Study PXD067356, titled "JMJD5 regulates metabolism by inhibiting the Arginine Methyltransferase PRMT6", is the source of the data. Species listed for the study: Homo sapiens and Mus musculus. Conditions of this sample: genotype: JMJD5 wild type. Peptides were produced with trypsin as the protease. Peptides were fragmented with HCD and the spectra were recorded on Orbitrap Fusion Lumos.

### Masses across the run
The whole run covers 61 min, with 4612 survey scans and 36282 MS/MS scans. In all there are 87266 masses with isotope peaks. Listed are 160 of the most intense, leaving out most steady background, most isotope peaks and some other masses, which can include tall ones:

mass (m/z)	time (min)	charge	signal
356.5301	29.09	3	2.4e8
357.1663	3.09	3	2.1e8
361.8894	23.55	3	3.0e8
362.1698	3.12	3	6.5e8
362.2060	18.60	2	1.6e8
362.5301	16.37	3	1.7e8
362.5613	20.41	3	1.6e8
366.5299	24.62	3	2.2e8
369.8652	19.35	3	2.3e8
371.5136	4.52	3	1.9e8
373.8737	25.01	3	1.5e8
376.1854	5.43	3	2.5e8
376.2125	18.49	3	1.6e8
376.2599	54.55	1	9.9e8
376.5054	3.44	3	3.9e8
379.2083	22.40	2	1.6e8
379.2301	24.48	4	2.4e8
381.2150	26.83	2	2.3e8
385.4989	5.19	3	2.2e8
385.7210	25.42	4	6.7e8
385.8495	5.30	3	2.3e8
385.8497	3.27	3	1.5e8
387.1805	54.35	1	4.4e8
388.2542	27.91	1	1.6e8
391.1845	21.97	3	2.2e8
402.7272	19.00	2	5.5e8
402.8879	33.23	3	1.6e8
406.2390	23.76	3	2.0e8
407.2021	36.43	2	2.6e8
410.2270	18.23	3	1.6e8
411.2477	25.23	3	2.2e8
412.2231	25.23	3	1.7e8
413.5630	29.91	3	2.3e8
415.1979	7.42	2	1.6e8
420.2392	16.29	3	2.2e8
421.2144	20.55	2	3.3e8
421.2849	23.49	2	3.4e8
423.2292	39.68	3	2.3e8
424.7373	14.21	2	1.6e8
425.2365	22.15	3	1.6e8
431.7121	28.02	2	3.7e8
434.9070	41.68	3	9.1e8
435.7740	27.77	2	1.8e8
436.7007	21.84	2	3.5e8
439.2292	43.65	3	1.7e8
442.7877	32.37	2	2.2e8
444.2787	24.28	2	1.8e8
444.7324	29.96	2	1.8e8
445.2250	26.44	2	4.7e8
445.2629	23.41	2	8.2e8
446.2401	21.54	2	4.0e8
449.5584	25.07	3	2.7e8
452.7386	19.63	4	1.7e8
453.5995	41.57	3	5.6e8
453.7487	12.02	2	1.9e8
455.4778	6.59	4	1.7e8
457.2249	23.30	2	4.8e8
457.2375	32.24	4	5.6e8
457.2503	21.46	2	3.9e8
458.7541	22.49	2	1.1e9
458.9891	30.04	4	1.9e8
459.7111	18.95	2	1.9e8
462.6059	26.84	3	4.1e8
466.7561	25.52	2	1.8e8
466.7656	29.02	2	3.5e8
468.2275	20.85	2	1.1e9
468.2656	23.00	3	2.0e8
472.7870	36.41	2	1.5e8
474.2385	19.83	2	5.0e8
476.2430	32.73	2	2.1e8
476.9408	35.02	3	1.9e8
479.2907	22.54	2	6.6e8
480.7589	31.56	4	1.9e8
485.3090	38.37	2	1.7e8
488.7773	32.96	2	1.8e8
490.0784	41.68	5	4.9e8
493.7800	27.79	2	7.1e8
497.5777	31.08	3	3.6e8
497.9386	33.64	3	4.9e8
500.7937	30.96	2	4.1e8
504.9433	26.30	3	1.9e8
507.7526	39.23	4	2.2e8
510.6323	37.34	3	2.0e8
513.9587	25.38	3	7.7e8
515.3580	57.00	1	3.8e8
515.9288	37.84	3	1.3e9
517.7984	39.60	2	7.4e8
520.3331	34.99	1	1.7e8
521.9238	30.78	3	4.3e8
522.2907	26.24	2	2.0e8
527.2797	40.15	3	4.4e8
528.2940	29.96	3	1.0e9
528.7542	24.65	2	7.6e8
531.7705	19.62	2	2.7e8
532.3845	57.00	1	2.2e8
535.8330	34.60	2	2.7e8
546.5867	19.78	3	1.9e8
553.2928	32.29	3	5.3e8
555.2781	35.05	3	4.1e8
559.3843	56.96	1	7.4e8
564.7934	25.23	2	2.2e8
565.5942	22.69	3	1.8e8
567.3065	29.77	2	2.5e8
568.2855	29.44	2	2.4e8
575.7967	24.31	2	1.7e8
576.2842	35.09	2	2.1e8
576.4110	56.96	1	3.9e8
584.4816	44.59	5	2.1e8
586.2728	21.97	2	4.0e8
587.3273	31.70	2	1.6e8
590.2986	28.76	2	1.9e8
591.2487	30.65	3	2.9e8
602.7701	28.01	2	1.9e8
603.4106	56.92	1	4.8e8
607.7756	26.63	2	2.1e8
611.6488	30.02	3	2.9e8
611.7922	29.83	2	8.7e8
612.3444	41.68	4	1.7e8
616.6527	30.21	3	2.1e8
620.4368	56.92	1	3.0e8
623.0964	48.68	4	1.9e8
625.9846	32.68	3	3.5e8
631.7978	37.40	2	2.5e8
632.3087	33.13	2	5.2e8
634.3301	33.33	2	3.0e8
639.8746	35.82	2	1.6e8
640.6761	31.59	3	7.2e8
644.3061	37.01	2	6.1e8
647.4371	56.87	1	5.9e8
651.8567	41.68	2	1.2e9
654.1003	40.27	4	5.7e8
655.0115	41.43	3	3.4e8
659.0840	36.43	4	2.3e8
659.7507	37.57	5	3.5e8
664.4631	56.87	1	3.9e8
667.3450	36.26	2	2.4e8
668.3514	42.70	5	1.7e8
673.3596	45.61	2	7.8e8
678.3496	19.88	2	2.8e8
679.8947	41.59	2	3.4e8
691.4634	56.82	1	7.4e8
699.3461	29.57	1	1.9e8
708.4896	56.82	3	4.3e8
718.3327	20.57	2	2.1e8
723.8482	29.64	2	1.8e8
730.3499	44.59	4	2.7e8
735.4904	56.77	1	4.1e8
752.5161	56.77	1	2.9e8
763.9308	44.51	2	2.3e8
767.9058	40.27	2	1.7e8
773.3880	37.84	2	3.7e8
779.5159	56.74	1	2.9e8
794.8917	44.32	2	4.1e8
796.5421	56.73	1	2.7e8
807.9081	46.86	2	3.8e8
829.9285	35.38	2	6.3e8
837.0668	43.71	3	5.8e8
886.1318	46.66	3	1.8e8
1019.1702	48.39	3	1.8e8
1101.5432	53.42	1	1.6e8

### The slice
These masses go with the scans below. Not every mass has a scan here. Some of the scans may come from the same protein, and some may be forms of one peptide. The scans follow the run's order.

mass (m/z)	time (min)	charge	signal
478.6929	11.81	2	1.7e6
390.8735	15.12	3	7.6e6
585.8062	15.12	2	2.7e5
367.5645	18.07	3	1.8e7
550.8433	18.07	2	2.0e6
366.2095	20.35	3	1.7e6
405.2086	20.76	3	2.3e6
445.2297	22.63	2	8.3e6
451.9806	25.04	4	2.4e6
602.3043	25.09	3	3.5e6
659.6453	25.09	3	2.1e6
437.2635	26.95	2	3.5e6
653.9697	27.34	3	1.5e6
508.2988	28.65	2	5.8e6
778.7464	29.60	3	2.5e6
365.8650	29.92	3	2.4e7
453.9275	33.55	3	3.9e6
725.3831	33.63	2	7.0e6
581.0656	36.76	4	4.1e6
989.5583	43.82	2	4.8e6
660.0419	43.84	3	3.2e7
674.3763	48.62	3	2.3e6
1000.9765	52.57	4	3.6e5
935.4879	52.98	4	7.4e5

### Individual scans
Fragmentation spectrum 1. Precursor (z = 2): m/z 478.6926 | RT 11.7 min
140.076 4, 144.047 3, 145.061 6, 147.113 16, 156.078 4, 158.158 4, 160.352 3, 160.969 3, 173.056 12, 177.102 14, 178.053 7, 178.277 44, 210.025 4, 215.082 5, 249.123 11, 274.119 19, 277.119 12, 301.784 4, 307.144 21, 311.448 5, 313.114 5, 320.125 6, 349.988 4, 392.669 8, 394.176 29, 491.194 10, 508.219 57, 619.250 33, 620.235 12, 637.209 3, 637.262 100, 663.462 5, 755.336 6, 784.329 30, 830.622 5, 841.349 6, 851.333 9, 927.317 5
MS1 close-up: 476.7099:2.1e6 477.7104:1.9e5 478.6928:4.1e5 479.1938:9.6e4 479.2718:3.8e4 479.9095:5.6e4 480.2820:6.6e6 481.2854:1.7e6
Annotation:
y1 +K 147.11
y2 +C[Carbamidomethyl] 307.14
y3 +S 394.18
y4 +N 508.22
y5 +E 637.26
y6 +F 784.33
y6++ 392.67
y7 +G 841.35
b2 +DG 173.06
b3 +F 320.13
y4-NH3 491.19
y5-H2O 619.25
y5-NH3 620.24
a2 145.06
internal-FE-CO 249.12
internal-FE 277.12
Suggested sequence: DGFENSC[Carbamidomethyl]K
Conf.: confident, 99%
Source protein: NEDD4-binding protein 2-like 2 (N4BP2L2, Q92802)

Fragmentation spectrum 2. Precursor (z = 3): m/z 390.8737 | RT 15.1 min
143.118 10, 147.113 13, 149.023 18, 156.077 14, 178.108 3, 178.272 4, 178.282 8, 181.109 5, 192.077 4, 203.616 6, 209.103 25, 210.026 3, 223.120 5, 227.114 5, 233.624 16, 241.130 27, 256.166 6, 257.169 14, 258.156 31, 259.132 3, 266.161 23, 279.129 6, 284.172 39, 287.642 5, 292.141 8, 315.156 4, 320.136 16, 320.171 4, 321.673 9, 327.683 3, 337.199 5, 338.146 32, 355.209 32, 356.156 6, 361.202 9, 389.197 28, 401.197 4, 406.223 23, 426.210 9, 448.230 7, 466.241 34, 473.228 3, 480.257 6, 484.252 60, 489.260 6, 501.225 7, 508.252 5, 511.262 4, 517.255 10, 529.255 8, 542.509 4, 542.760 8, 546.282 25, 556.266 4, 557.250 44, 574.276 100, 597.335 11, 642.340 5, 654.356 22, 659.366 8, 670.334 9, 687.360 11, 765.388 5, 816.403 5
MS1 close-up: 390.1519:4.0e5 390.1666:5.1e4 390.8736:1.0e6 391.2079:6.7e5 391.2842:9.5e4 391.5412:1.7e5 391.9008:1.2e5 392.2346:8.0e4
Annotation:
y1 +K 147.11
y2 +H 284.17
y3 +A 355.21
y3++ 178.11
y4 +E 484.25
y5 +L 597.34
y6 +G 654.36
y6++ 327.68
b2 +TR 258.16
b3 +M 389.20
b4 +Q 517.26
b4++ 259.13
b5 +G 574.28
b5++ 287.64
b6 +L 687.36
b7 +E 816.40
y2-H2O 266.16
y3-H2O 337.20
y4-H2O 466.24
y4-H2O++ 233.62
y7-NH3 765.39
y8-H2O++ 448.23
b2-NH3 241.13
b5-H2O 556.27
b5-NH3 557.25
b5-NH3++ 279.13
b6-NH3 670.33
a3 361.20
a4 489.26
a5 546.28
a6 659.37
internal-AH-CO 181.11
internal-AH 209.10
internal-EAH-H2O 320.14
internal-EAH 338.15
internal-RMQG 473.23
Suggested sequence: TRMQGLEAHK
Conf.: confident, 99%
Source protein: Tricarboxylate transport protein, mitochondrial (SLC25A1, P53007)

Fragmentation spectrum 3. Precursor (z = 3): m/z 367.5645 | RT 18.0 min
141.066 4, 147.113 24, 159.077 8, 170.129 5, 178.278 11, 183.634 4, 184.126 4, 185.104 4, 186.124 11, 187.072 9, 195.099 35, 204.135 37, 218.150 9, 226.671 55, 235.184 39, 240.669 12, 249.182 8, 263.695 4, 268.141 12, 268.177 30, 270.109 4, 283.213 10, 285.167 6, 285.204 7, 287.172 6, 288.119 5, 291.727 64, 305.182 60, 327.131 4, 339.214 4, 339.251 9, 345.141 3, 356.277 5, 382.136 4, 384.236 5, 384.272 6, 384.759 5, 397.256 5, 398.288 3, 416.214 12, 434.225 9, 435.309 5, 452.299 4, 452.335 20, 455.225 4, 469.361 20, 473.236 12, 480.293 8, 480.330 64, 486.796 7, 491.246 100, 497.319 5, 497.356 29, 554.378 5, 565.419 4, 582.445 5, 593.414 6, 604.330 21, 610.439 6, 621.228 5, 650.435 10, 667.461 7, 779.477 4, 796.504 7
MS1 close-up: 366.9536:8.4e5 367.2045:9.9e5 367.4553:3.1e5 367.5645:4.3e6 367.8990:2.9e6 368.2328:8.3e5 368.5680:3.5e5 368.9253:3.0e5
Annotation:
y1 +K 147.11
y2 +G 204.14
y3 +T 305.18
y4 +E 434.23
y5 +G 491.25
y6 +L 604.33
y9++ +RVL 486.80
b2 +KR 285.20
b3 +V 384.27
b4 +L 497.36
b4++ 249.18
b5 +L 610.44
b6 +G 667.46
b7 +E 796.50
y2-H2O 186.12
y3-H2O 287.17
y4-H2O 416.21
y5-H2O 473.24
b2-NH3 268.18
b3-H2O++ 183.63
b3-NH3++ 184.13
b4-NH3 480.33
b4-NH3++ 240.67
b5-NH3 593.41
b6-NH3 650.44
b7-NH3 779.48
a3 356.28
a4 469.36
a5 582.45
internal-TG-H2O 141.07
internal-TG 159.08
internal-GE 187.07
internal-GET-H2O 270.11
internal-GET 288.12
internal-GETG 345.14
Suggested sequence: KRVLLGETGK
Conf.: confident, 99%
Source protein: Small ribosomal subunit protein uS17 (RPS11, P62280)

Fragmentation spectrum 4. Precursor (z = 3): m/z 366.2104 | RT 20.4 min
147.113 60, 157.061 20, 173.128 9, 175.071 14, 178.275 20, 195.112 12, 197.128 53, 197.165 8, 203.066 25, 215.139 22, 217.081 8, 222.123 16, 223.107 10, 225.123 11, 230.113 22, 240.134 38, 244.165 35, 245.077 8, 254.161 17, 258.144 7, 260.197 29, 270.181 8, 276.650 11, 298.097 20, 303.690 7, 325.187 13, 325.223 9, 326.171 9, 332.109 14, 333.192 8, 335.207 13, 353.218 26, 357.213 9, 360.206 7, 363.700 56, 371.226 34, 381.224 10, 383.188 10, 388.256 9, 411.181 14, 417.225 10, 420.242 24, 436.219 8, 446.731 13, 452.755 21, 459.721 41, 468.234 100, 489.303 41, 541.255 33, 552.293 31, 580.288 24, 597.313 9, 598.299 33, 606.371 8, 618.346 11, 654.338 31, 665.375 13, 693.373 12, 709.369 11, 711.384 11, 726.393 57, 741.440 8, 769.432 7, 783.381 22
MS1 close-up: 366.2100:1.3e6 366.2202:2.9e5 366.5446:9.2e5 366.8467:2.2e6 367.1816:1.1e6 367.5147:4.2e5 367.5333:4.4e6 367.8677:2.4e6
Annotation:
y1 +K 147.11
y5 726.39
y5++ 363.70
y6++ +L 420.24
b2 +EK 258.14
b3 +L 371.23
y5-NH3 709.37
b2-H2O 240.13
b3-H2O 353.22
b5-H2O 606.37
b5-H2O++ 303.69
b6-H2O 769.43
prec-H2O+++ 360.21
internal-PRY 417.23
internal-PRYY 580.29
Suggested sequence: EKLPRYYK
Conf.: probable, 85%
Other candidates: something unlisted [unlikely, 15%]
Source protein: Small ribosomal subunit protein uS17 (RPS11, P62280)
Likely interfering peptide: ISDELC[Carbamidomethyl]HPK/3 at m/z 366.85, with y2 244.17, y3 381.22, y4 541.26, y5 654.34, y6 783.38

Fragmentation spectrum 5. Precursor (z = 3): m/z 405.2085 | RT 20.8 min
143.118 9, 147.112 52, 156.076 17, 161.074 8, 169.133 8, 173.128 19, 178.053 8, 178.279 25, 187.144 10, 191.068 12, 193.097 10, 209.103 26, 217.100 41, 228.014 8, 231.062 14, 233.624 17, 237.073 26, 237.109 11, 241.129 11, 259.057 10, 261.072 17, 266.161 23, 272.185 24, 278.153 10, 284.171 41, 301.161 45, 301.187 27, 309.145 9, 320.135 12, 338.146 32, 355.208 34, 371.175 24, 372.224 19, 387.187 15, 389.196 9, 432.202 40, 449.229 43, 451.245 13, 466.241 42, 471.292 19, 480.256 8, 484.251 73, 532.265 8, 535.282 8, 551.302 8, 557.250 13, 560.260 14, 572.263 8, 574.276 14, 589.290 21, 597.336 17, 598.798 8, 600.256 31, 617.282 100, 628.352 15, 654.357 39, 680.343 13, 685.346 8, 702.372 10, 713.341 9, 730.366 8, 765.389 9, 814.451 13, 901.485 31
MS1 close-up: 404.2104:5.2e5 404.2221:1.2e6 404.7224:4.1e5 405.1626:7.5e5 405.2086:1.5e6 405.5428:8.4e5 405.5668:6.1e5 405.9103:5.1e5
Against scan 2, this peptide measures about 43.00 Da heavier. The peaks in common include scan 2's y1, y2, y3, y4, y5 and y6. Moved by the same mass, divided by the ion's charge: scan 2's b2 to 301.16, b3 to 432.20, b4 to 560.26, b5 to 617.28, b5++ to 309.15.
Annotation:
y1 +K 147.11
y2 +H 284.17
y3 +A 355.21
y4 +E 484.25
y5 +L 597.34
y6 +G 654.36
y9++ +RMQ 535.28
b2 +[Carbamyl]-TR 301.16
b3 +M 432.20
b4 +Q 560.26
b5 +G 617.28
b5++ 309.15
b6 +L 730.37
y2-H2O 266.16
y4-H2O 466.24
y4-H2O++ 233.62
y7-NH3 765.39
b5-NH3 600.26
b6-NH3 713.34
a4 532.27
a5 589.29
a6 702.37
internal-AH 209.10
internal-EAH-H2O 320.14
internal-EAH 338.15
Suggested sequence: [Carbamyl]-TRMQGLEAHK
Conf.: probable, 90%
Source protein: Tricarboxylate transport protein, mitochondrial (SLC25A1, P53007)

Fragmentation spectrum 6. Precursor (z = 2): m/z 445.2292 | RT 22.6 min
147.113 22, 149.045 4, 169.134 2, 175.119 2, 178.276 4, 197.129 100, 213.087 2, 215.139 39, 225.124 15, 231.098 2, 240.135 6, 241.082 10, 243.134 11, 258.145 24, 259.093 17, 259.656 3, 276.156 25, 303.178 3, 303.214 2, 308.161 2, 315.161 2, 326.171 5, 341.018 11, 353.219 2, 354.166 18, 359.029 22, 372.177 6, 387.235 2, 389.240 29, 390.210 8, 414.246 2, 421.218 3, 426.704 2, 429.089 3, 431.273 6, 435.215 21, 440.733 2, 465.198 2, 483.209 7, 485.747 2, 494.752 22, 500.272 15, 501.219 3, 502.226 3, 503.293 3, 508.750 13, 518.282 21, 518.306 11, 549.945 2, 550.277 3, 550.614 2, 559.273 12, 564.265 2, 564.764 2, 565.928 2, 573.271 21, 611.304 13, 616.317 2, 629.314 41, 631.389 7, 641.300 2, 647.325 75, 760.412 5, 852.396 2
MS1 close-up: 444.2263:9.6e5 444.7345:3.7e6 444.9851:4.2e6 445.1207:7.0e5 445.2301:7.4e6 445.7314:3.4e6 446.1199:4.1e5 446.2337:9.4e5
Annotation:
y1 +K 147.11
y2 +E 276.16
y3 +L 389.24
y4 +E 518.28
y5 +E 647.33
y6 +I 760.41
b2 +EI 243.13
b3 +E 372.18
b4 +E 501.22
y2-H2O 258.15
y4-H2O 500.27
y5-H2O 629.31
y5-H2O++ 315.16
b2-H2O 225.12
b3-H2O 354.17
b4-H2O 483.21
a2 215.14
internal-EE-CO 231.10
internal-EE-H2O 241.08
internal-EE 259.09
Suggested sequence: EIEELEK
Conf.: confident, 98%
Source protein: NEDD4-binding protein 2-like 2 (N4BP2L2, Q92802) (or a close relative)
Likely interfering peptide: ERTDRPNFELSQRK/4 at m/z 444.73, with y2 303.21, y3 431.27, b4 502.23, y4 518.31, y5 631.39

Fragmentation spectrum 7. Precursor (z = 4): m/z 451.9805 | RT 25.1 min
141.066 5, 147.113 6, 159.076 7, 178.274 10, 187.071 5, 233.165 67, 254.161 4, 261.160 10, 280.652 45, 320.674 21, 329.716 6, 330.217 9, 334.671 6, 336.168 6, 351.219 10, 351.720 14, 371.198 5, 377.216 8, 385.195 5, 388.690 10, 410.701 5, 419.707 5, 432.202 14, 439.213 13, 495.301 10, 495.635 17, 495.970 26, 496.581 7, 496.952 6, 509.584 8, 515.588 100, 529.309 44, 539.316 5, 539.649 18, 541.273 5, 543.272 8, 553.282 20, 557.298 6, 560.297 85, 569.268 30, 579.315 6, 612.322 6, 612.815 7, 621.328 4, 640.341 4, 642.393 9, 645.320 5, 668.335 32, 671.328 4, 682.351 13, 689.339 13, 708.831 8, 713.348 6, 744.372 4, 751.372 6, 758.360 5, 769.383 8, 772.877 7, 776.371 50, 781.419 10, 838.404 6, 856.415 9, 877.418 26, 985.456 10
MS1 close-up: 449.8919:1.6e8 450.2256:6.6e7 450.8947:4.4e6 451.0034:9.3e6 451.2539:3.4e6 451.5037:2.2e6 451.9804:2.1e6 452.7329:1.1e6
Annotation:
y1 +K 147.11
y4 +PRC[Carbamidomethyl] 560.30
y4++ 280.65
y5 +E 689.34
y6 +S 776.37
y6++ 388.69
y7 +T 877.42
y7++ 439.21
y12++ 744.37
y12+++ 496.58
y13++ +G 772.88
y13+++ 515.59
y14+++ +L 553.28
b2 +FL 261.16
y4-NH3 543.27
y5-H2O 671.33
y5-H2O++ 336.17
y6-H2O 758.36
a2 233.17
internal-PR 254.16
Suggested sequence: FLGPREEVTSEPRC[Carbamidomethyl]K
Conf.: confident, 99%
Source protein: NEDD4-binding protein 2-like 2 (N4BP2L2, Q92802)

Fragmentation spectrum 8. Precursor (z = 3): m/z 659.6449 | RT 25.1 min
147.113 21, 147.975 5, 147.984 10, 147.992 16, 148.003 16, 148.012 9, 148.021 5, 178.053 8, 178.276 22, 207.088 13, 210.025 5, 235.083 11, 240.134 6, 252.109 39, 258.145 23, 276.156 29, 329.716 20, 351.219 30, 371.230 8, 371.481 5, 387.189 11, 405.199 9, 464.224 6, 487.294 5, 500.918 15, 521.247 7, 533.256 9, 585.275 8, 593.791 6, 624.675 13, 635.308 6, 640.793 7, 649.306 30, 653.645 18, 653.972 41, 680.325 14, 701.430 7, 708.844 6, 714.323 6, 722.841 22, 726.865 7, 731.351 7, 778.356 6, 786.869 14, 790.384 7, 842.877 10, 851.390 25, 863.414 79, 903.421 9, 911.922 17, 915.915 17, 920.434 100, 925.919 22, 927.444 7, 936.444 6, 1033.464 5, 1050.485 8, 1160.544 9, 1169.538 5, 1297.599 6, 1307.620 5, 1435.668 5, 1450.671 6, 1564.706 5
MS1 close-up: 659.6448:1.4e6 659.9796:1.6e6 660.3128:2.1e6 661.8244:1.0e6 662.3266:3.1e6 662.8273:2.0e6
Annotation:
y1 +K 147.11
y2 +E 276.16
y3 +E 405.20
y4 +Q 533.26
y5 +F 680.33
y7 +QQ 936.44
y8 +N 1050.49
y11++ +RFV 726.87
y14++ +GTD 863.41
y15++ +N 920.43
b2 +HN 252.11
b8 927.44
b8++ 464.22
b9++ +N 521.25
b10 +Q 1169.54
b10++ 585.28
b11 +Q 1297.60
b11++ 649.31
b12++ +F 722.84
b13++ +Q 786.87
b14++ +E 851.39
b15++ +E 915.92
y2-H2O 258.15
y3-H2O 387.19
y8-NH3 1033.46
y15-NH3++ 911.92
b2-NH3 235.08
b11-NH3++ 640.79
b12-NH3++ 714.32
b13-NH3++ 778.36
b14-NH3++ 842.88
prec-H2O+++ 653.65
prec-NH3+++ 653.97
Suggested sequence: HNGTDRFVNQQFQEEK
Conf.: confident, 99%
Source protein: NEDD4-binding protein 2-like 2 (N4BP2L2, Q92802)

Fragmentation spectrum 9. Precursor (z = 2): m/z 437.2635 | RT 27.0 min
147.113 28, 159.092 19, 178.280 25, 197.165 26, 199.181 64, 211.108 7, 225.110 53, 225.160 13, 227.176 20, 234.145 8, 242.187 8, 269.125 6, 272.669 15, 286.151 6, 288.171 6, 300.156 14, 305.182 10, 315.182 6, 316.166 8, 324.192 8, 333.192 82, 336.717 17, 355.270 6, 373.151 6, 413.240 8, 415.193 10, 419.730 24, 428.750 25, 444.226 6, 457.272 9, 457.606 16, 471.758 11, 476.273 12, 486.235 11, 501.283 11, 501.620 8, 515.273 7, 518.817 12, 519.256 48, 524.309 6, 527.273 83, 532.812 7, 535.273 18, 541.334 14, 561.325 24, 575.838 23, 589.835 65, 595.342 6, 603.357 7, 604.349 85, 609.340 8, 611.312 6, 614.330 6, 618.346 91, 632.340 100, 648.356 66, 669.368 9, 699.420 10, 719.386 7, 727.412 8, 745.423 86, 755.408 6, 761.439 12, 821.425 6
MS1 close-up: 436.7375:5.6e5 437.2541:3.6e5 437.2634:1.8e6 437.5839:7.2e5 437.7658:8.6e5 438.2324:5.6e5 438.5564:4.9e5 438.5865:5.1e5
Annotation:
y1 +K 147.11
y2 +W 333.19
y4 +GE 519.26
y5 +I 632.34
y6 +L 745.42
b2 +KL 242.19
b3 +I 355.27
b5 +GE 541.33
b6 +W 727.41
y2-H2O 315.18
y2-NH3 316.17
y3-H2O 444.23
y5-H2O 614.33
b2-NH3 225.16
b5-NH3 524.31
a6 699.42
prec-NH3++ 428.75
internal-IGE 300.16
internal-GEW 373.15
internal-LIGE 413.24
internal-IGEW 486.24
imm W 159.09
Suggested sequence: KLIGEWK
Conf.: confident, 98%
Source protein: Mediator of RNA polymerase II transcription subunit 13 (MED13, Q9UHV7)
Likely interfering peptide: LILTEASK/2 at m/z 437.77, with b2 227.18, y2 234.15, y3 305.18, y5 535.27, y6 648.36, y7 761.44

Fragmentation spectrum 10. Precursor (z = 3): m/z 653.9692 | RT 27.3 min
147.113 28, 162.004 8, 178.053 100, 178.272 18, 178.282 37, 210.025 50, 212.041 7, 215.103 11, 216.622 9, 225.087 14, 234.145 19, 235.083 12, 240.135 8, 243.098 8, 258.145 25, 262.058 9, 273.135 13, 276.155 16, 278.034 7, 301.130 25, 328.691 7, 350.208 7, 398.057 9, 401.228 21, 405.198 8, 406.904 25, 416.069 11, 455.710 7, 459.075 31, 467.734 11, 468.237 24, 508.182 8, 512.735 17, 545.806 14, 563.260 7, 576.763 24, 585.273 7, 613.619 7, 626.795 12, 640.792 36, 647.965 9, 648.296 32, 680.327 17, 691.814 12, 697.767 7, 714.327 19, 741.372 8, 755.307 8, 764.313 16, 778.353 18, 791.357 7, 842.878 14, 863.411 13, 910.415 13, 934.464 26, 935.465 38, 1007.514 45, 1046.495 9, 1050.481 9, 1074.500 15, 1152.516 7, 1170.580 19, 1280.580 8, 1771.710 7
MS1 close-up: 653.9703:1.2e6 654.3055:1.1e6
Relative to scan 8, the neutral mass is about 17.03 Da lighter. Recurring here: scan 8's y1, y2, y3, y5, y8 and y14++. Shifted by that mass, divided by the ion's charge: scan 8's b2 to 235.08, b8 to 910.42, b8++ to 455.71, b9++ to 512.74, b10 to 1152.52.
Annotation:
y1 +K 147.11
y2 +E 276.16
y3 +E 405.20
y5 +FQ 680.33
y8 +NQQ 1050.48
y14++ 863.41
b2 +HN[Ammonia-loss] 235.08
b5 +GTD 508.18
b8 +RFV 910.42
b8++ 455.71
b9++ +N 512.74
b10 +Q 1152.52
b10++ 576.76
b11 +Q 1280.58
b11++ 640.79
b12++ +F 714.33
b13++ +Q 778.35
b14++ +E 842.88
y2-H2O 258.15
y6-NH3 791.36
prec-H2O+++ 647.97
prec-NH3+++ 648.30
Suggested sequence: HN[Ammonia-loss]GTDRFVNQQFQEEK
Conf.: likely, 75%
Other candidates: something unlisted [unlikely, 25%]
Source protein: NEDD4-binding protein 2-like 2 (N4BP2L2, Q92802), if the peptide is right

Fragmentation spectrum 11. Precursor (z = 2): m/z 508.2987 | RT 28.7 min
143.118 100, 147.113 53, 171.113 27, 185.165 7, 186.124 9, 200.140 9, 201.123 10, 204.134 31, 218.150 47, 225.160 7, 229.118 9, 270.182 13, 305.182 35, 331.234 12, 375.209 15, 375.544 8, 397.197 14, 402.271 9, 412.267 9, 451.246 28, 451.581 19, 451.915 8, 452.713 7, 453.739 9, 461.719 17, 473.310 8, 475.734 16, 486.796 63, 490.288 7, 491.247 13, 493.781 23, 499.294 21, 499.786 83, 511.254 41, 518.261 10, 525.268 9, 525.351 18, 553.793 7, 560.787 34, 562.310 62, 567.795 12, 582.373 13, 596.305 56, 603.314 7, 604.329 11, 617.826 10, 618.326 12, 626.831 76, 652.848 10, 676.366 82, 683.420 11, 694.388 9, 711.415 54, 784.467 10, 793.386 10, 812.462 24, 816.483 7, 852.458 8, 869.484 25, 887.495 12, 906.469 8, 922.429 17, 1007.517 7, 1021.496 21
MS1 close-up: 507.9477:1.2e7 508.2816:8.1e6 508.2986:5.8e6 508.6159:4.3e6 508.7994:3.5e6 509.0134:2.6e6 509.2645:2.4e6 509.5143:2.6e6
Relative to scan 3, this peptide measures about 85.09 Da lighter. The peaks in common include scan 3's y1, y2, y3, y5 and y6. Moved by the same mass: scan 3's b4 to 412.27 (b3 here), b5 to 525.35 (b4 here), b6 to 582.37 (b5 here), b7 to 711.42 (b6 here).
Annotation:
y1 +K 147.11
y2 +G 204.13
y3 +T 305.18
y5 +GE 491.25
y6 +L 604.33
y8 +VL 816.48
b3 +[Carbamyl]-RVL 412.27
b4 +L 525.35
b5 +G 582.37
b6 +E 711.42
b7 +T 812.46
b8 +G 869.48
y2-H2O 186.12
b6-NH3 694.39
b8-NH3 852.46
a6 683.42
a7 784.47
prec-H2O++ 499.29
prec-NH3++ 499.79
Suggested sequence: [Carbamyl]-RVLLGETGK
Conf.: likely, 80%
Other candidates: something unlisted [unlikely, 20%]
Source protein: Small ribosomal subunit protein uS17 (RPS11, P62280), if the peptide is right

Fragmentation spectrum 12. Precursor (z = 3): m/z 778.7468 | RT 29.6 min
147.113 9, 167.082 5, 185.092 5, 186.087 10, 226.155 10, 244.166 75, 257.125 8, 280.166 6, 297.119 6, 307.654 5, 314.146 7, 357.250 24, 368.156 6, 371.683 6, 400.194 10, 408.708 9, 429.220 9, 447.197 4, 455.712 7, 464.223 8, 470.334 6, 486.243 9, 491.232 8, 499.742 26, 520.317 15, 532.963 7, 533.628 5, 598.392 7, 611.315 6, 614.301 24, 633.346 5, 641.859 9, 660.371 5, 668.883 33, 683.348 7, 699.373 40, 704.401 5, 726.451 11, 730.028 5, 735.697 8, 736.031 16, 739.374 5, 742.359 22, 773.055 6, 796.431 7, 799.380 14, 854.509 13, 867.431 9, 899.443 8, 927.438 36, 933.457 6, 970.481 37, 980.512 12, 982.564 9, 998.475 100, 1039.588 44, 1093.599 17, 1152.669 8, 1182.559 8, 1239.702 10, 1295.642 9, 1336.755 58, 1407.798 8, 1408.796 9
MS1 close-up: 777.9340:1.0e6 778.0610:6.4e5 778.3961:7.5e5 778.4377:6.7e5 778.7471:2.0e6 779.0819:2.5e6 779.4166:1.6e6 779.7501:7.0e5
Annotation:
y1 +K 147.11
y2 +P 244.17
y3 +L 357.25
y4 +I 470.33
y5 +Q 598.39
y6 +Q 726.45
y7 +Q 854.51
y8 +Q 982.56
y9 +G 1039.59
y10 +L 1152.67
y11 +S 1239.70
y12 +P 1336.76
y12++ 668.88
y13 +A 1407.80
y13++ 704.40
b4 429.22
b5 +G 486.24
b6 +Q 614.30
b6++ 307.65
b7 +Q 742.36
b7++ 371.68
b8 +G 799.38
b8++ 400.19
b9 +Q 927.44
b9++ 464.22
b10 +A 998.48
b10++ 499.74
b12 +PS 1182.56
b13 +L 1295.64
y2-H2O 226.16
y12-NH3++ 660.37
y19-NH3++ 980.51
b9-NH3++ 455.71
b10-NH3++ 491.23
a9 899.44
a10 970.48
internal-PS-H2O 167.08
internal-PS 185.09
internal-NA 186.09
internal-QQ 257.13
internal-GQQ 314.15
internal-PSLGQQ 611.32
y13 iso1 1408.80
Suggested sequence: SRNAGQQGQAPSLGQQQQILPK
Conf.: confident, 99%
Source protein: Mediator of RNA polymerase II transcription subunit 13 (MED13, Q9UHV7)

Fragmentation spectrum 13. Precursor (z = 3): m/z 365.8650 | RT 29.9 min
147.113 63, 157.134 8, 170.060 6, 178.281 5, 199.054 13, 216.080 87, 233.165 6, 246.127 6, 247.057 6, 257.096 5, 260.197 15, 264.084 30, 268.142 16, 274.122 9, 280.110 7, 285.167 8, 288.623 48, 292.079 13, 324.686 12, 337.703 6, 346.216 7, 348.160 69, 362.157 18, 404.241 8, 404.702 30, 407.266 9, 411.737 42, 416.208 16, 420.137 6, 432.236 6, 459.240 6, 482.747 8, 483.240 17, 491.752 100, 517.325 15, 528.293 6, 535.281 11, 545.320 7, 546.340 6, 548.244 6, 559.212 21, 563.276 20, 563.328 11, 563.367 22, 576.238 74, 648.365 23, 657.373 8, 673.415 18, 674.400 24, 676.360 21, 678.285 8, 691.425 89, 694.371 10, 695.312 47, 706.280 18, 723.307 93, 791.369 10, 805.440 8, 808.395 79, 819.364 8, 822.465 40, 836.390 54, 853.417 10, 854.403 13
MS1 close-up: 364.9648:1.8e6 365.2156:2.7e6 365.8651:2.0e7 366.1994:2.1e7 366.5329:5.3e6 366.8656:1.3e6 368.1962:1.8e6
Annotation:
y1 +K 147.11
y2 +I 260.20
y3 +F 407.27
y4 +R 563.37
y5 +Q 691.43
y5++ 346.22
y6 +M 822.47
y6++ 411.74
y7++ +C[Carbamidomethyl] 491.75
b2 +IC[Carbamidomethyl] 274.12
b6 836.39
y4-NH3 546.34
y5-NH3 674.40
y5-NH3++ 337.70
y6-NH3 805.44
y7-NH3++ 483.24
b6-NH3 819.36
a2 246.13
a6 808.40
internal-MQR 416.21
internal-C[Carbamidomethyl]MQ 420.14
internal-QRF 432.24
internal-QRFI 545.32
internal-MQRF 563.28
internal-C[Carbamidomethyl]MQR 576.24
Suggested sequence: IC[Carbamidomethyl]MQRFIK
Conf.: confident, 99%
Source protein: Small ribosomal subunit protein eS4, X isoform (RPS4X, P62701) (or a close relative)

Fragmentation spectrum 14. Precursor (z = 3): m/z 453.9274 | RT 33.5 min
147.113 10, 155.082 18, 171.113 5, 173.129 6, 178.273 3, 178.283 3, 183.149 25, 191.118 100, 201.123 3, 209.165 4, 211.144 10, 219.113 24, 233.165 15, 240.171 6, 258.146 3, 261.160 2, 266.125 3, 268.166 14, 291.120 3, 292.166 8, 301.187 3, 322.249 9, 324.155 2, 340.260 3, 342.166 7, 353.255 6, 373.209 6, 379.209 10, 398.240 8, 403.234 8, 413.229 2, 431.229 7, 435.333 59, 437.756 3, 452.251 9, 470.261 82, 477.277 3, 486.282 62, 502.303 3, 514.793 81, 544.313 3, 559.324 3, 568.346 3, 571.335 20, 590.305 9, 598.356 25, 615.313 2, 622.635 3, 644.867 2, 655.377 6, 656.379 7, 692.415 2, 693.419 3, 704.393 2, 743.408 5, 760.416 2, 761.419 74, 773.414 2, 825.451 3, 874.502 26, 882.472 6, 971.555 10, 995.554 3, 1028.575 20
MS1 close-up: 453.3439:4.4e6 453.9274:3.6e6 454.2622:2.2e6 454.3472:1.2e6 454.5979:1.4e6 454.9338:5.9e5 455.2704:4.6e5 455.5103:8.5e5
Annotation:
y1 +K 147.11
y3 +PE 373.21
y4 +P 470.26
y5 +K 598.36
y6 +Y 761.42
y7 +I 874.50
y7++ 437.76
y8 +P 971.56
y8++ 486.28
y9 +G 1028.58
y9++ 514.79
y10++ +I 571.34
y11++ +F 644.87
b2 +AF 219.11
y2-H2O 258.15
y4-H2O 452.25
y6-H2O 743.41
y8-H2O++ 477.28
a2 191.12
internal-GP 155.08
internal-IG 171.11
internal-PI-CO 183.15
internal-PI 211.14
internal-FI-CO 233.17
internal-FI 261.16
internal-IGP 268.17
internal-YK 292.17
internal-PPE 324.16
internal-GPIY 431.23
internal-PIYK 502.30
Suggested sequence: AFIGPIYKPPEK
Conf.: confident, 99%
Source protein: NEDD4-binding protein 2-like 2 (N4BP2L2, Q92802)

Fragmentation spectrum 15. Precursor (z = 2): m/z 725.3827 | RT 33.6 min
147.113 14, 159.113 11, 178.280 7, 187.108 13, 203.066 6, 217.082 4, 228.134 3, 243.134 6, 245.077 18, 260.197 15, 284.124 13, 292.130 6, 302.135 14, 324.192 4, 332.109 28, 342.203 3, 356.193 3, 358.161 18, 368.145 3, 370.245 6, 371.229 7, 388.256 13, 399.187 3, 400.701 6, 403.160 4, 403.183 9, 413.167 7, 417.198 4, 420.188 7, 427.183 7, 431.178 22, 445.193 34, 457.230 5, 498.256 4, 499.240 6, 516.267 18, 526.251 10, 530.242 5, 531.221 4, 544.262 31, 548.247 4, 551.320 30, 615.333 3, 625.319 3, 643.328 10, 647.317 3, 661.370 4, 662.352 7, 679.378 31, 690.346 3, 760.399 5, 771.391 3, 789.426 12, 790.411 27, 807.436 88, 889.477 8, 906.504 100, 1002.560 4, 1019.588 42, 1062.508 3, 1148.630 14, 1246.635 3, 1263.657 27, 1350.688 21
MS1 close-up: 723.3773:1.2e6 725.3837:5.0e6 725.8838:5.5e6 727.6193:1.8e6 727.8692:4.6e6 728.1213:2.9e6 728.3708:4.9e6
Annotation:
y1 +K 147.11
y2 +I 260.20
y3 +Q 388.26
y4 +Y 551.32
y5 +Q 679.38
y6 +Q 807.44
y7 +V 906.50
y8 +L 1019.59
y9 +E 1148.63
y10 +D 1263.66
y11 +S 1350.69
b2 +VS 187.11
b3 +D 302.14
b4 +E 431.18
b5 +L 544.26
b6 +V 643.33
b7 +Q 771.39
b9 +QY 1062.51
y3-H2O 370.25
y3-NH3 371.23
y5-NH3 662.35
y6-NH3 790.41
y7-NH3 889.48
y8-NH3 1002.56
y10-NH3 1246.64
b3-H2O 284.12
b4-H2O 413.17
b5-H2O 526.25
b6-H2O 625.32
a2 159.11
a4 403.18
a5 516.27
a6 615.33
internal-SD 203.07
internal-DE-CO 217.08
internal-VQ 228.13
internal-EL 243.13
internal-DE 245.08
internal-QY 292.13
internal-ELV-H2O 324.19
internal-SDE 332.11
internal-ELV 342.20
internal-VQQ 356.19
internal-DEL 358.16
internal-QQY 420.19
internal-SDEL 445.19
internal-DELV 457.23
internal-QQYQ 548.25
Suggested sequence: VSDELVQQYQIK
Conf.: likely, 70%
Other candidates: VSDEIVQQYQIK [unlikely, 25%]
These differ only by I and L, which have the same mass.
Source protein: Mediator of RNA polymerase II transcription subunit 13 (MED13, Q9UHV7)

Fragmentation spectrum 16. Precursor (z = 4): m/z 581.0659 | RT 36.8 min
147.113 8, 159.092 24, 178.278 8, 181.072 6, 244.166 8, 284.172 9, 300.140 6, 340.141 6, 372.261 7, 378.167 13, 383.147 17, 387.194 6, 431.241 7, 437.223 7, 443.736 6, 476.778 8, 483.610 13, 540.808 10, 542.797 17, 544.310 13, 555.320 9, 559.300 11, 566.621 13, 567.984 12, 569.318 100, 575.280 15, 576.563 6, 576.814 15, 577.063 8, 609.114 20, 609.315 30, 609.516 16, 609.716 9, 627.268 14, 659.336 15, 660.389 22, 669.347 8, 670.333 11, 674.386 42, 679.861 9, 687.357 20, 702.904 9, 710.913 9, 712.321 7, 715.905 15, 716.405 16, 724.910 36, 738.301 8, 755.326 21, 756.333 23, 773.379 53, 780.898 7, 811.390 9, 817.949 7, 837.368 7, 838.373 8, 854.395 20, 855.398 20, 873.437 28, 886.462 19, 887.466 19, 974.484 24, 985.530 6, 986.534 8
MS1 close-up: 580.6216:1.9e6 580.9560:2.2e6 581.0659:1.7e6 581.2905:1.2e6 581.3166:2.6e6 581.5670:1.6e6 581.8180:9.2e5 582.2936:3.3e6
Annotation:
y1 +K 147.11
y2 +H 284.17
y3 +F 431.24
y4 +Q 559.30
y5 +Q 687.36
y6 +W 873.44
y6++ 437.22
y7 +T 974.48
b8++ 476.78
b9++ +Q 540.81
b10++ +G 569.32
b12++ +PL 674.39
b13++ +T 724.91
b13+++ 483.61
b14++ +W 817.95
y5-NH3 670.33
b13-H2O++ 715.91
prec-H2O++++ 576.56
prec-NH3++++ 576.81
imm W 159.09
prec-NH3++++ iso1 577.06
b13-H2O++ iso1 716.41
Suggested sequence: RTVRPWGVQGPLTWQQFHK
Conf.: confident, 99%
Source protein: Mediator of RNA polymerase II transcription subunit 13 (MED13, Q9UHV7)

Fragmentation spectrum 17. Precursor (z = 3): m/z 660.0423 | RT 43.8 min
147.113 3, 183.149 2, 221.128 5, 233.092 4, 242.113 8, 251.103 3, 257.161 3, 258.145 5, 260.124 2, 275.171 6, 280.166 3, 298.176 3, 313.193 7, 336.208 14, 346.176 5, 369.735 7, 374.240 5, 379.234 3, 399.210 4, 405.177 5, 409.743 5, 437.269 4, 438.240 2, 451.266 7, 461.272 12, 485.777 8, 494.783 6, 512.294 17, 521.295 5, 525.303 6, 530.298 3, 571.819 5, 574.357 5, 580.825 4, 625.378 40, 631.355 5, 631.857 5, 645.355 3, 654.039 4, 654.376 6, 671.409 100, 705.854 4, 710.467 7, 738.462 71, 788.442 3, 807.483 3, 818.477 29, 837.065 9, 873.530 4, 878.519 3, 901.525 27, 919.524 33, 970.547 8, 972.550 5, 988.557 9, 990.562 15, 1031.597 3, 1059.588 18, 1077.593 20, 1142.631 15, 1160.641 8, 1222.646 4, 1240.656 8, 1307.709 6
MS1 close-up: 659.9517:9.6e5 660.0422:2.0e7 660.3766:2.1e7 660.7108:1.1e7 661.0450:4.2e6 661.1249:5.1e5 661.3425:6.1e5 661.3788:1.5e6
Annotation:
y1 +K 147.11
y2 +Q 275.17
y3 +V 374.24
y4 +S 461.27
y5 +L 574.36
y6 +P 671.41
y6++ 336.21
y7 +F 818.48
y7++ 409.74
y8 +T 919.52
y9 +A 990.56
y10 +S 1077.59
y11 +Y 1240.66
b3 +NRQ 399.21
b4 +I 512.29
b5 +L 625.38
b5++ 313.19
b6 +L 738.46
b6++ 369.74
b7 +Y 901.53
b7++ 451.27
b8 +S 988.56
b8++ 494.78
b9 +A 1059.59
b9++ 530.30
b10 +T 1160.64
b10++ 580.83
b11 +F 1307.71
y2-H2O 257.16
y2-NH3 258.15
y9-H2O 972.55
y11-H2O 1222.65
b8-H2O 970.55
b8-H2O++ 485.78
b9-H2O++ 521.30
b10-H2O 1142.63
b10-H2O++ 571.82
b11-H2O++ 645.36
a6 710.47
a7 873.53
a9 1031.60
prec-H2O+++ 654.04
internal-YS-H2O 233.09
internal-SAT-H2O 242.11
internal-YS 251.10
internal-SAT 260.12
internal-PLS-H2O 280.17
internal-PLS 298.18
internal-TFP 346.18
internal-PLSVQ 525.30
prec-H2O+++ iso1 654.38
Suggested sequence: NRQILLYSATFPLSVQK
Conf.: confident, 99%
Source protein: Probable ATP-dependent RNA helicase DDX6 (DDX6, P26196)

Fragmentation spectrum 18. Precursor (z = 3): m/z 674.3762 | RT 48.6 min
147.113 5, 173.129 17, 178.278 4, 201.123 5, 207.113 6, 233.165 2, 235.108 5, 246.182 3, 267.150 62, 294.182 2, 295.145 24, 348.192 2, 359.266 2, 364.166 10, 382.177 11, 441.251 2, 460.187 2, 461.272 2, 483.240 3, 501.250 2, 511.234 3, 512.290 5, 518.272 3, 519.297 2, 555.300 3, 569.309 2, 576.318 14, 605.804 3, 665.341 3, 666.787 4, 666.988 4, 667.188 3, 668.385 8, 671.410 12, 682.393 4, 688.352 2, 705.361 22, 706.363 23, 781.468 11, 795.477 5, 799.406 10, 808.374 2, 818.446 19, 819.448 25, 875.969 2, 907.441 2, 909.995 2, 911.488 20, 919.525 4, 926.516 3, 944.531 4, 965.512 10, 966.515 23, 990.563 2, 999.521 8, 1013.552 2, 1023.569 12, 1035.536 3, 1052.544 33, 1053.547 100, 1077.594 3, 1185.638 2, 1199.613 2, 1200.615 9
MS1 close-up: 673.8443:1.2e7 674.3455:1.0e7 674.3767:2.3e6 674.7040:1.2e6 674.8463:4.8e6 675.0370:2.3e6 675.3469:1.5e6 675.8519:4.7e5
Annotation:
y1 +K 147.11
y4 +SVQ 461.27
y6 +PL 671.41
y8 +TF 919.53
y9 +A 990.56
y10 +S 1077.59
b4 555.30
b5 +L 668.39
b6 +L 781.47
b7 +Y 944.53
b7-H2O 926.52
b8-H2O 1013.55
b10-H2O 1185.64
Suggested sequence: [Carbamyl]-NRQILLYSATFPLSVQK
Conf.: unlikely, 30%
Other candidates: something unlisted [likely, 70%]
Source protein: Probable ATP-dependent RNA helicase DDX6 (DDX6, P26196), if the peptide is right

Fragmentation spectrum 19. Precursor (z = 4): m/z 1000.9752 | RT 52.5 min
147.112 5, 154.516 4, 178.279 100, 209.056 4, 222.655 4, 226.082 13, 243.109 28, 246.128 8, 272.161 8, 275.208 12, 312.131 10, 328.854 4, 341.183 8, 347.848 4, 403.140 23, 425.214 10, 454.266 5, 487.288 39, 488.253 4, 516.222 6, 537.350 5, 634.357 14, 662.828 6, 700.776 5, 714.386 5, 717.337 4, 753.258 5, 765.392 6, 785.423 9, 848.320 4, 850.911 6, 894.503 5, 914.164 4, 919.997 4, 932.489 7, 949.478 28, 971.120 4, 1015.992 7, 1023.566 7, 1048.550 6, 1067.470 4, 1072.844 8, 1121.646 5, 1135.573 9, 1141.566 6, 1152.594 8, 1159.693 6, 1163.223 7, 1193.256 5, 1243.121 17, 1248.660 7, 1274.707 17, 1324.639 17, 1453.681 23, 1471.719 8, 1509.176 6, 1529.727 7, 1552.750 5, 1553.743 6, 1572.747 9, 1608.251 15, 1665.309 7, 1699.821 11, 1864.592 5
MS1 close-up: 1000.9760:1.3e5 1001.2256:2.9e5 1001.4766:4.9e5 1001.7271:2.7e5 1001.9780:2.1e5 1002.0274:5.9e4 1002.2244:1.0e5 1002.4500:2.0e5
Annotation:
y1 +K 147.11
y2 +K 275.21
y4 +PD 487.29
y5 +F 634.36
y7 +FL 894.50
y9 +EE 1152.59
y11 +GD 1324.64
y11++ 662.83
y12 +E 1453.68
y13 +V 1552.75
y14 +F 1699.82
y17++ +PYA 1015.99
b2 +NQ 243.11
b3 +C[Carbamidomethyl] 403.14
b4 +L 516.22
y9-NH3 1135.57
b2-NH3 226.08
internal-LSA 272.16
internal-PDK 341.18
internal-PKID 454.27
internal-FPDK 488.25
internal-PKIDPY 714.39
y13 iso1 1553.74
Suggested sequence: NQC[Carbamidomethyl]LSAIASDAEQEPKIDPYAFVEGDEEFLFPDKK
Conf.: probable, 90%
Source protein: Mediator of RNA polymerase II transcription subunit 13 (MED13, Q9UHV7)

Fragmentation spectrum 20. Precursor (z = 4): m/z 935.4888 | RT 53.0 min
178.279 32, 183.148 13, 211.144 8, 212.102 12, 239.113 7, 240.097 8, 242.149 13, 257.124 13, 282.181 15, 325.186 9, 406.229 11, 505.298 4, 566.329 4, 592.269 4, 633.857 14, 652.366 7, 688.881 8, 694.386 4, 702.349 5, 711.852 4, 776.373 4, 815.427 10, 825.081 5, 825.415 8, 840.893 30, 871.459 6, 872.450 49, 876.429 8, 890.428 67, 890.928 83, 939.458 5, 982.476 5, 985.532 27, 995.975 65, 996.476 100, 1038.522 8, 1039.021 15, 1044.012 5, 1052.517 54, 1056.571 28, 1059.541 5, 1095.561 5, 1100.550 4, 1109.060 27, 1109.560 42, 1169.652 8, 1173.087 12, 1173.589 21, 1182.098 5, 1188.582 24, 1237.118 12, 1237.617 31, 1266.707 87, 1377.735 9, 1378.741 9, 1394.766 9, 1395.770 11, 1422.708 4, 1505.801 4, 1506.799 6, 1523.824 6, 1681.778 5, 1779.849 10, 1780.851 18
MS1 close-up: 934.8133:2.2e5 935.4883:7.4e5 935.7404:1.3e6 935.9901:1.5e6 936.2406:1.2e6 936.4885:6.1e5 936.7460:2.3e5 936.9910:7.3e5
Annotation:
y4 406.23
y5 +V 505.30
y6 +F 652.37
y7 +Y 815.43
y8 +G 872.45
y9 +L 985.53
y10 +A 1056.57
y11 +L 1169.65
y12 +P 1266.71
y12++ 633.86
y13 +Q 1394.77
b8 871.46
b10 +ST 1059.54
b11 +E 1188.58
b13++ +PH 711.85
b14++ +E 776.37
b15++ +E 840.89
b16 +V 1779.85
b16++ 890.43
b18++ +PN 995.98
b19++ +I 1052.52
b20++ +L 1109.06
b21++ +Q 1173.09
b22++ +Q 1237.12
b22+++ 825.08
y13-NH3 1377.74
y13-H2O++ 688.88
y14-NH3 1505.80
b19-NH3++ 1044.01
b20-NH3++ 1100.55
internal-PL-CO 183.15
internal-PL 211.14
internal-PN 212.10
internal-LQ 242.15
internal-QQ 257.12
internal-PLA 282.18
internal-PNI 325.19
internal-PNILQ 566.33
internal-PHEEV 592.27
internal-PNILQQ 694.39
b22+++ iso1 825.42
b16++ iso1 890.93
b18++ iso1 996.48
b20++ iso1 1109.56
b21++ iso1 1173.59
b22++ iso1 1237.62
y13-NH3 iso1 1378.74
y13 iso1 1395.77
y14-NH3 iso1 1506.80
b16 iso1 1780.85
Suggested sequence: GQSTDRLLSTEPHEEVPNILQQPLALGYFVSTAK
Conf.: confident, 99%
Source protein: Mediator of RNA polymerase II transcription subunit 13 (MED13, Q9UHV7)

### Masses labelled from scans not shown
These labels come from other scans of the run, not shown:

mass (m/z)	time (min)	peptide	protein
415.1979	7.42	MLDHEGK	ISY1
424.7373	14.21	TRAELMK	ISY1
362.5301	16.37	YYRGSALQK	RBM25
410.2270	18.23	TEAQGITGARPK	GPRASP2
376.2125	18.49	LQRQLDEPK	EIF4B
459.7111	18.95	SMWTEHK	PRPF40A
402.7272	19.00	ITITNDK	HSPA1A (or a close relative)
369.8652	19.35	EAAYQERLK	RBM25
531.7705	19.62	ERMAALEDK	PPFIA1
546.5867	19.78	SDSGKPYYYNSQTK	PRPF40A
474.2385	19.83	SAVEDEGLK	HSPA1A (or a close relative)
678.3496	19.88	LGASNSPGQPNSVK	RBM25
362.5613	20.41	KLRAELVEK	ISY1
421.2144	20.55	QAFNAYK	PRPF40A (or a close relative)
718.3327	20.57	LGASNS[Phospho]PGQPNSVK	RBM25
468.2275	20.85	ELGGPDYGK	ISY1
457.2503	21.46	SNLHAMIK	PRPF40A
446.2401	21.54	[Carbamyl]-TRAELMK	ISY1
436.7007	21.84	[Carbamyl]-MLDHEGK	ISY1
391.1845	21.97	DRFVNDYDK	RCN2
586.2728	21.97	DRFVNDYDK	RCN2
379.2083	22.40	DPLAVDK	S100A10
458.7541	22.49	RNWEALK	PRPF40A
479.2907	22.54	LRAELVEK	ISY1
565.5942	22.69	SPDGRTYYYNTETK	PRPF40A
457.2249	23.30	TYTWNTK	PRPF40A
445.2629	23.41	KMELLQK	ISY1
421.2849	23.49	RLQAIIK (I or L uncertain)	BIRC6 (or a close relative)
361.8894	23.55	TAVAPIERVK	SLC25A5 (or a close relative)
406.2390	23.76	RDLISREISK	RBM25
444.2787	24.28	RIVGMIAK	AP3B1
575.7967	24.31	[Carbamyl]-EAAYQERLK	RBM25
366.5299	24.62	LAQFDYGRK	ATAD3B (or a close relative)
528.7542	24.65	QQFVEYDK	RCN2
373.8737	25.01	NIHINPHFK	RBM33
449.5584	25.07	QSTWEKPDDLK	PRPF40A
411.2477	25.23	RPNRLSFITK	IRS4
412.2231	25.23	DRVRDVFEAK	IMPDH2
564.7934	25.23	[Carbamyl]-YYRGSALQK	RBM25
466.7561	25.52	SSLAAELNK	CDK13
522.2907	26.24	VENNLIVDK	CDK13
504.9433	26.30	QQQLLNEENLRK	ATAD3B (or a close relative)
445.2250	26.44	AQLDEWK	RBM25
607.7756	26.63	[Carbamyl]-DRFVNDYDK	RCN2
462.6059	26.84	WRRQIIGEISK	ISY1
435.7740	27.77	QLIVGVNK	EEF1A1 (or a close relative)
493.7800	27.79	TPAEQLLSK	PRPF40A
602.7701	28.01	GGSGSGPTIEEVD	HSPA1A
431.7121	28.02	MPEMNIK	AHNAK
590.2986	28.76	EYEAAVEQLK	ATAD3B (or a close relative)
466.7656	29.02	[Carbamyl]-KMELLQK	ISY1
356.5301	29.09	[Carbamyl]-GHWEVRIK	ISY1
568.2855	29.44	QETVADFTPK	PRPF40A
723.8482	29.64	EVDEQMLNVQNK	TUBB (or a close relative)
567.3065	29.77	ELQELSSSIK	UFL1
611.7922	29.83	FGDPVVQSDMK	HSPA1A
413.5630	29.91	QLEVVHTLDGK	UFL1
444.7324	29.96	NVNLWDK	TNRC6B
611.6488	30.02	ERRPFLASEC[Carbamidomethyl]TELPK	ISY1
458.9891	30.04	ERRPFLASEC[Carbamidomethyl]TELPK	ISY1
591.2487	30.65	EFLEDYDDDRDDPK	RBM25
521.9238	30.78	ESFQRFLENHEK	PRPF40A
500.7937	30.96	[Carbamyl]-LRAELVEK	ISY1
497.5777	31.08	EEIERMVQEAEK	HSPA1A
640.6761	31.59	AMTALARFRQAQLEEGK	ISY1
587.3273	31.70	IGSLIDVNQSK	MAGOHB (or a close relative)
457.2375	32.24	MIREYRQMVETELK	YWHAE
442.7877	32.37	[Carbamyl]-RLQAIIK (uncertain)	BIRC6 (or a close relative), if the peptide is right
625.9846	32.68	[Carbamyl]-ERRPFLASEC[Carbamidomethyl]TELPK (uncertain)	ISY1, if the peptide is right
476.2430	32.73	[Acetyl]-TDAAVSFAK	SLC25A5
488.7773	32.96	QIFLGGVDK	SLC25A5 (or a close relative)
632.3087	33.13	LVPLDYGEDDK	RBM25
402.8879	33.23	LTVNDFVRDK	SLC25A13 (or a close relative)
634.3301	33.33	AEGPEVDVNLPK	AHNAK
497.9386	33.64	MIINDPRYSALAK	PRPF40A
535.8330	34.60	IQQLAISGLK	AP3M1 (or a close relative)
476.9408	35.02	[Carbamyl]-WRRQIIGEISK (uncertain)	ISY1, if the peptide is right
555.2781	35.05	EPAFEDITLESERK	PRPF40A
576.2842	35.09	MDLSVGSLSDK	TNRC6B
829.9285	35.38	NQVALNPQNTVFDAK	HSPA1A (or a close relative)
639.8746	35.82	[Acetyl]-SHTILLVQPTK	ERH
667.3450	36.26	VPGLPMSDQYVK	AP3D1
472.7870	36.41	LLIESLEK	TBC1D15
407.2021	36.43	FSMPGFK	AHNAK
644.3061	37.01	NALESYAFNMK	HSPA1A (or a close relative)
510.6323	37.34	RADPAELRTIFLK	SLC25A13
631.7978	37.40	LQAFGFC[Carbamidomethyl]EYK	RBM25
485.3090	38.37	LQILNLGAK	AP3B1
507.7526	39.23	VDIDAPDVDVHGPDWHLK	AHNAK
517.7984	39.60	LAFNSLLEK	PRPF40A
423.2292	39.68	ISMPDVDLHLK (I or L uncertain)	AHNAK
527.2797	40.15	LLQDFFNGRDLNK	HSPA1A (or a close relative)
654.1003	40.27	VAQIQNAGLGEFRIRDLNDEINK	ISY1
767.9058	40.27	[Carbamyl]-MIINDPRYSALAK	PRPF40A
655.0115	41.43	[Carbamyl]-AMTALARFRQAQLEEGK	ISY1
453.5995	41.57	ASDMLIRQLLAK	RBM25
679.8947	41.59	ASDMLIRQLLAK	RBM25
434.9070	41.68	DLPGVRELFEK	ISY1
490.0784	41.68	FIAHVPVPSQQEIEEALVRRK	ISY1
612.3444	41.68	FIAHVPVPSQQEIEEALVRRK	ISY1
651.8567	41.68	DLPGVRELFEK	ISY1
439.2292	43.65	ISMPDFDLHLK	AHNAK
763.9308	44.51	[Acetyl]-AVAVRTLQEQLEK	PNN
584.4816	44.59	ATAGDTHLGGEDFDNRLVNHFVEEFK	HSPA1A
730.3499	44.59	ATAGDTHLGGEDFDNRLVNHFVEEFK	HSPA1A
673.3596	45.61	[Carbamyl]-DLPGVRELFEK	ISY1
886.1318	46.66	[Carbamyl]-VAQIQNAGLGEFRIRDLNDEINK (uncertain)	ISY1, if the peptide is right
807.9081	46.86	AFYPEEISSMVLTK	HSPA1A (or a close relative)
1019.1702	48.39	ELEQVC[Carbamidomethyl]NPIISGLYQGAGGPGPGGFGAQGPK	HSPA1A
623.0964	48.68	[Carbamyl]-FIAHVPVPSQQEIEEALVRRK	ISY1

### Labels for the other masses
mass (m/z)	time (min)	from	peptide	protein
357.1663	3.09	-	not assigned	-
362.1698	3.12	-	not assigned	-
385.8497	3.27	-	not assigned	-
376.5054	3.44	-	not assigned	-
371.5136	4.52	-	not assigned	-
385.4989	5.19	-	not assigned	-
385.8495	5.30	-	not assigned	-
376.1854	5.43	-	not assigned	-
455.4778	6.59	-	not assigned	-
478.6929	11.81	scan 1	DGFENSC[Carbamidomethyl]K	N4BP2L2
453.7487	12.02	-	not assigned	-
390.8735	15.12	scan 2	TRMQGLEAHK	SLC25A1
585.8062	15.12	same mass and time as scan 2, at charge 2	TRMQGLEAHK	SLC25A1
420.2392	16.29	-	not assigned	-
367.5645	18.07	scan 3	KRVLLGETGK	RPS11
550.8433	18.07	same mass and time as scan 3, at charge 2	KRVLLGETGK	RPS11
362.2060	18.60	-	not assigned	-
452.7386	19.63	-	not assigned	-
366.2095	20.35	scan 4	EKLPRYYK	RPS11
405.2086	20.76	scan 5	[Carbamyl]-TRMQGLEAHK	SLC25A1
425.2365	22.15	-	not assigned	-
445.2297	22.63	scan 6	EIEELEK	N4BP2L2 (or a close relative)
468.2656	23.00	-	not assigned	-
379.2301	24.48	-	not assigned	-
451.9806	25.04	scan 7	FLGPREEVTSEPRC[Carbamidomethyl]K	N4BP2L2
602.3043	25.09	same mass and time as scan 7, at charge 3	FLGPREEVTSEPRC[Carbamidomethyl]K	N4BP2L2
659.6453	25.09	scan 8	HNGTDRFVNQQFQEEK	N4BP2L2
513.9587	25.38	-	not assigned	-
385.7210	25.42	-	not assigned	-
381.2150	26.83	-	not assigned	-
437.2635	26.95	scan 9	KLIGEWK	MED13
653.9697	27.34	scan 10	HN[Ammonia-loss]GTDRFVNQQFQEEK (uncertain)	N4BP2L2, if the peptide is right
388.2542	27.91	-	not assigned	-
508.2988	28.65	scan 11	[Carbamyl]-RVLLGETGK (uncertain)	RPS11, if the peptide is right
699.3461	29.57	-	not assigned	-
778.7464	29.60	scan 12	SRNAGQQGQAPSLGQQQQILPK	MED13
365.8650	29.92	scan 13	IC[Carbamidomethyl]MQRFIK	RPS4X (or a close relative)
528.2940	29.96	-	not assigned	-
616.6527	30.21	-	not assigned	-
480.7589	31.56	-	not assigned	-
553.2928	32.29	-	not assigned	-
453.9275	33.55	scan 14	AFIGPIYKPPEK	N4BP2L2
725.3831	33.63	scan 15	VSDELVQQYQIK (I or L uncertain)	MED13
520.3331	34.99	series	probably a PEG-type polymer or detergent, one of a series with steps of C2H4O	-
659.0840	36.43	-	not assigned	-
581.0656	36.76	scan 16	RTVRPWGVQGPLTWQQFHK	MED13
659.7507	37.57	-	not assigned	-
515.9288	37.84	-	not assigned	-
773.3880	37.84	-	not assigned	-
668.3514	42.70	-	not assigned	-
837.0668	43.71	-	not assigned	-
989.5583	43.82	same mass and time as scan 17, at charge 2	NRQILLYSATFPLSVQK	DDX6
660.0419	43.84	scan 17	NRQILLYSATFPLSVQK	DDX6
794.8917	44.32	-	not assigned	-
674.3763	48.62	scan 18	[Carbamyl]-NRQILLYSATFPLSVQK (only a guess)	DDX6, if the peptide is right
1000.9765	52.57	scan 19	NQC[Carbamidomethyl]LSAIASDAEQEPKIDPYAFVEGDEEFLFPDKK	MED13
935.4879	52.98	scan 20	GQSTDRLLSTEPHEEVPNILQQPLALGYFVSTAK	MED13
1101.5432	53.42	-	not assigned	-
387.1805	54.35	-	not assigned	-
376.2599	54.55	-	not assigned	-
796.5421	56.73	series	probably a PEG-type polymer or detergent, one of a series with steps of C2H4O	-
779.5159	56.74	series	probably a PEG-type polymer or detergent, one of a series with steps of C2H4O	-
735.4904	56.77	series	probably a PEG-type polymer or detergent, one of a series with steps of C2H4O	-
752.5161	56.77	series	probably a PEG-type polymer or detergent, one of a series with steps of C2H4O	-
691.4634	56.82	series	probably a PEG-type polymer or detergent, one of a series with steps of C2H4O	-
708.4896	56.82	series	probably a PEG-type polymer or detergent, one of a series with steps of C2H4O	-
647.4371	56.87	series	probably a PEG-type polymer or detergent, one of a series with steps of C2H4O	-
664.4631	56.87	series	probably a PEG-type polymer or detergent, one of a series with steps of C2H4O	-
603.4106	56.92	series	probably a PEG-type polymer or detergent, one of a series with steps of C2H4O	-
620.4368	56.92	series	probably a PEG-type polymer or detergent, one of a series with steps of C2H4O	-
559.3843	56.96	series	probably a PEG-type polymer or detergent, one of a series with steps of C2H4O	-
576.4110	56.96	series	probably a PEG-type polymer or detergent, one of a series with steps of C2H4O	-
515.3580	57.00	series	probably a PEG-type polymer or detergent, one of a series with steps of C2H4O	-
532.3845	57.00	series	probably a PEG-type polymer or detergent, one of a series with steps of C2H4O	-

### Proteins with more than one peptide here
- Scans 1, 6, 7, 8 and 14: 5 peptides of NEDD4-binding protein 2-like 2 (N4BP2L2, Q92802). These scans cover residues 10-24, 122-133, 178-184, 187-194 and 381-396 of its 583 residues. 1 of the peptides could also come from a close relative. Scan 10 may belong here too.
- Scans 3 and 4: 2 peptides of Small ribosomal subunit protein uS17 (RPS11, P62280). These scans cover residues 21-38 of its 158 residues. Scan 11 may belong here too.
- Scans 9, 12, 15, 16, 19 and 20: 6 peptides of Mediator of RNA polymerase II transcription subunit 13 (MED13, Q9UHV7). These scans cover residues 231-237, 434-455, 667-713, 1297-1315 and 2040-2073 of its 2174 residues.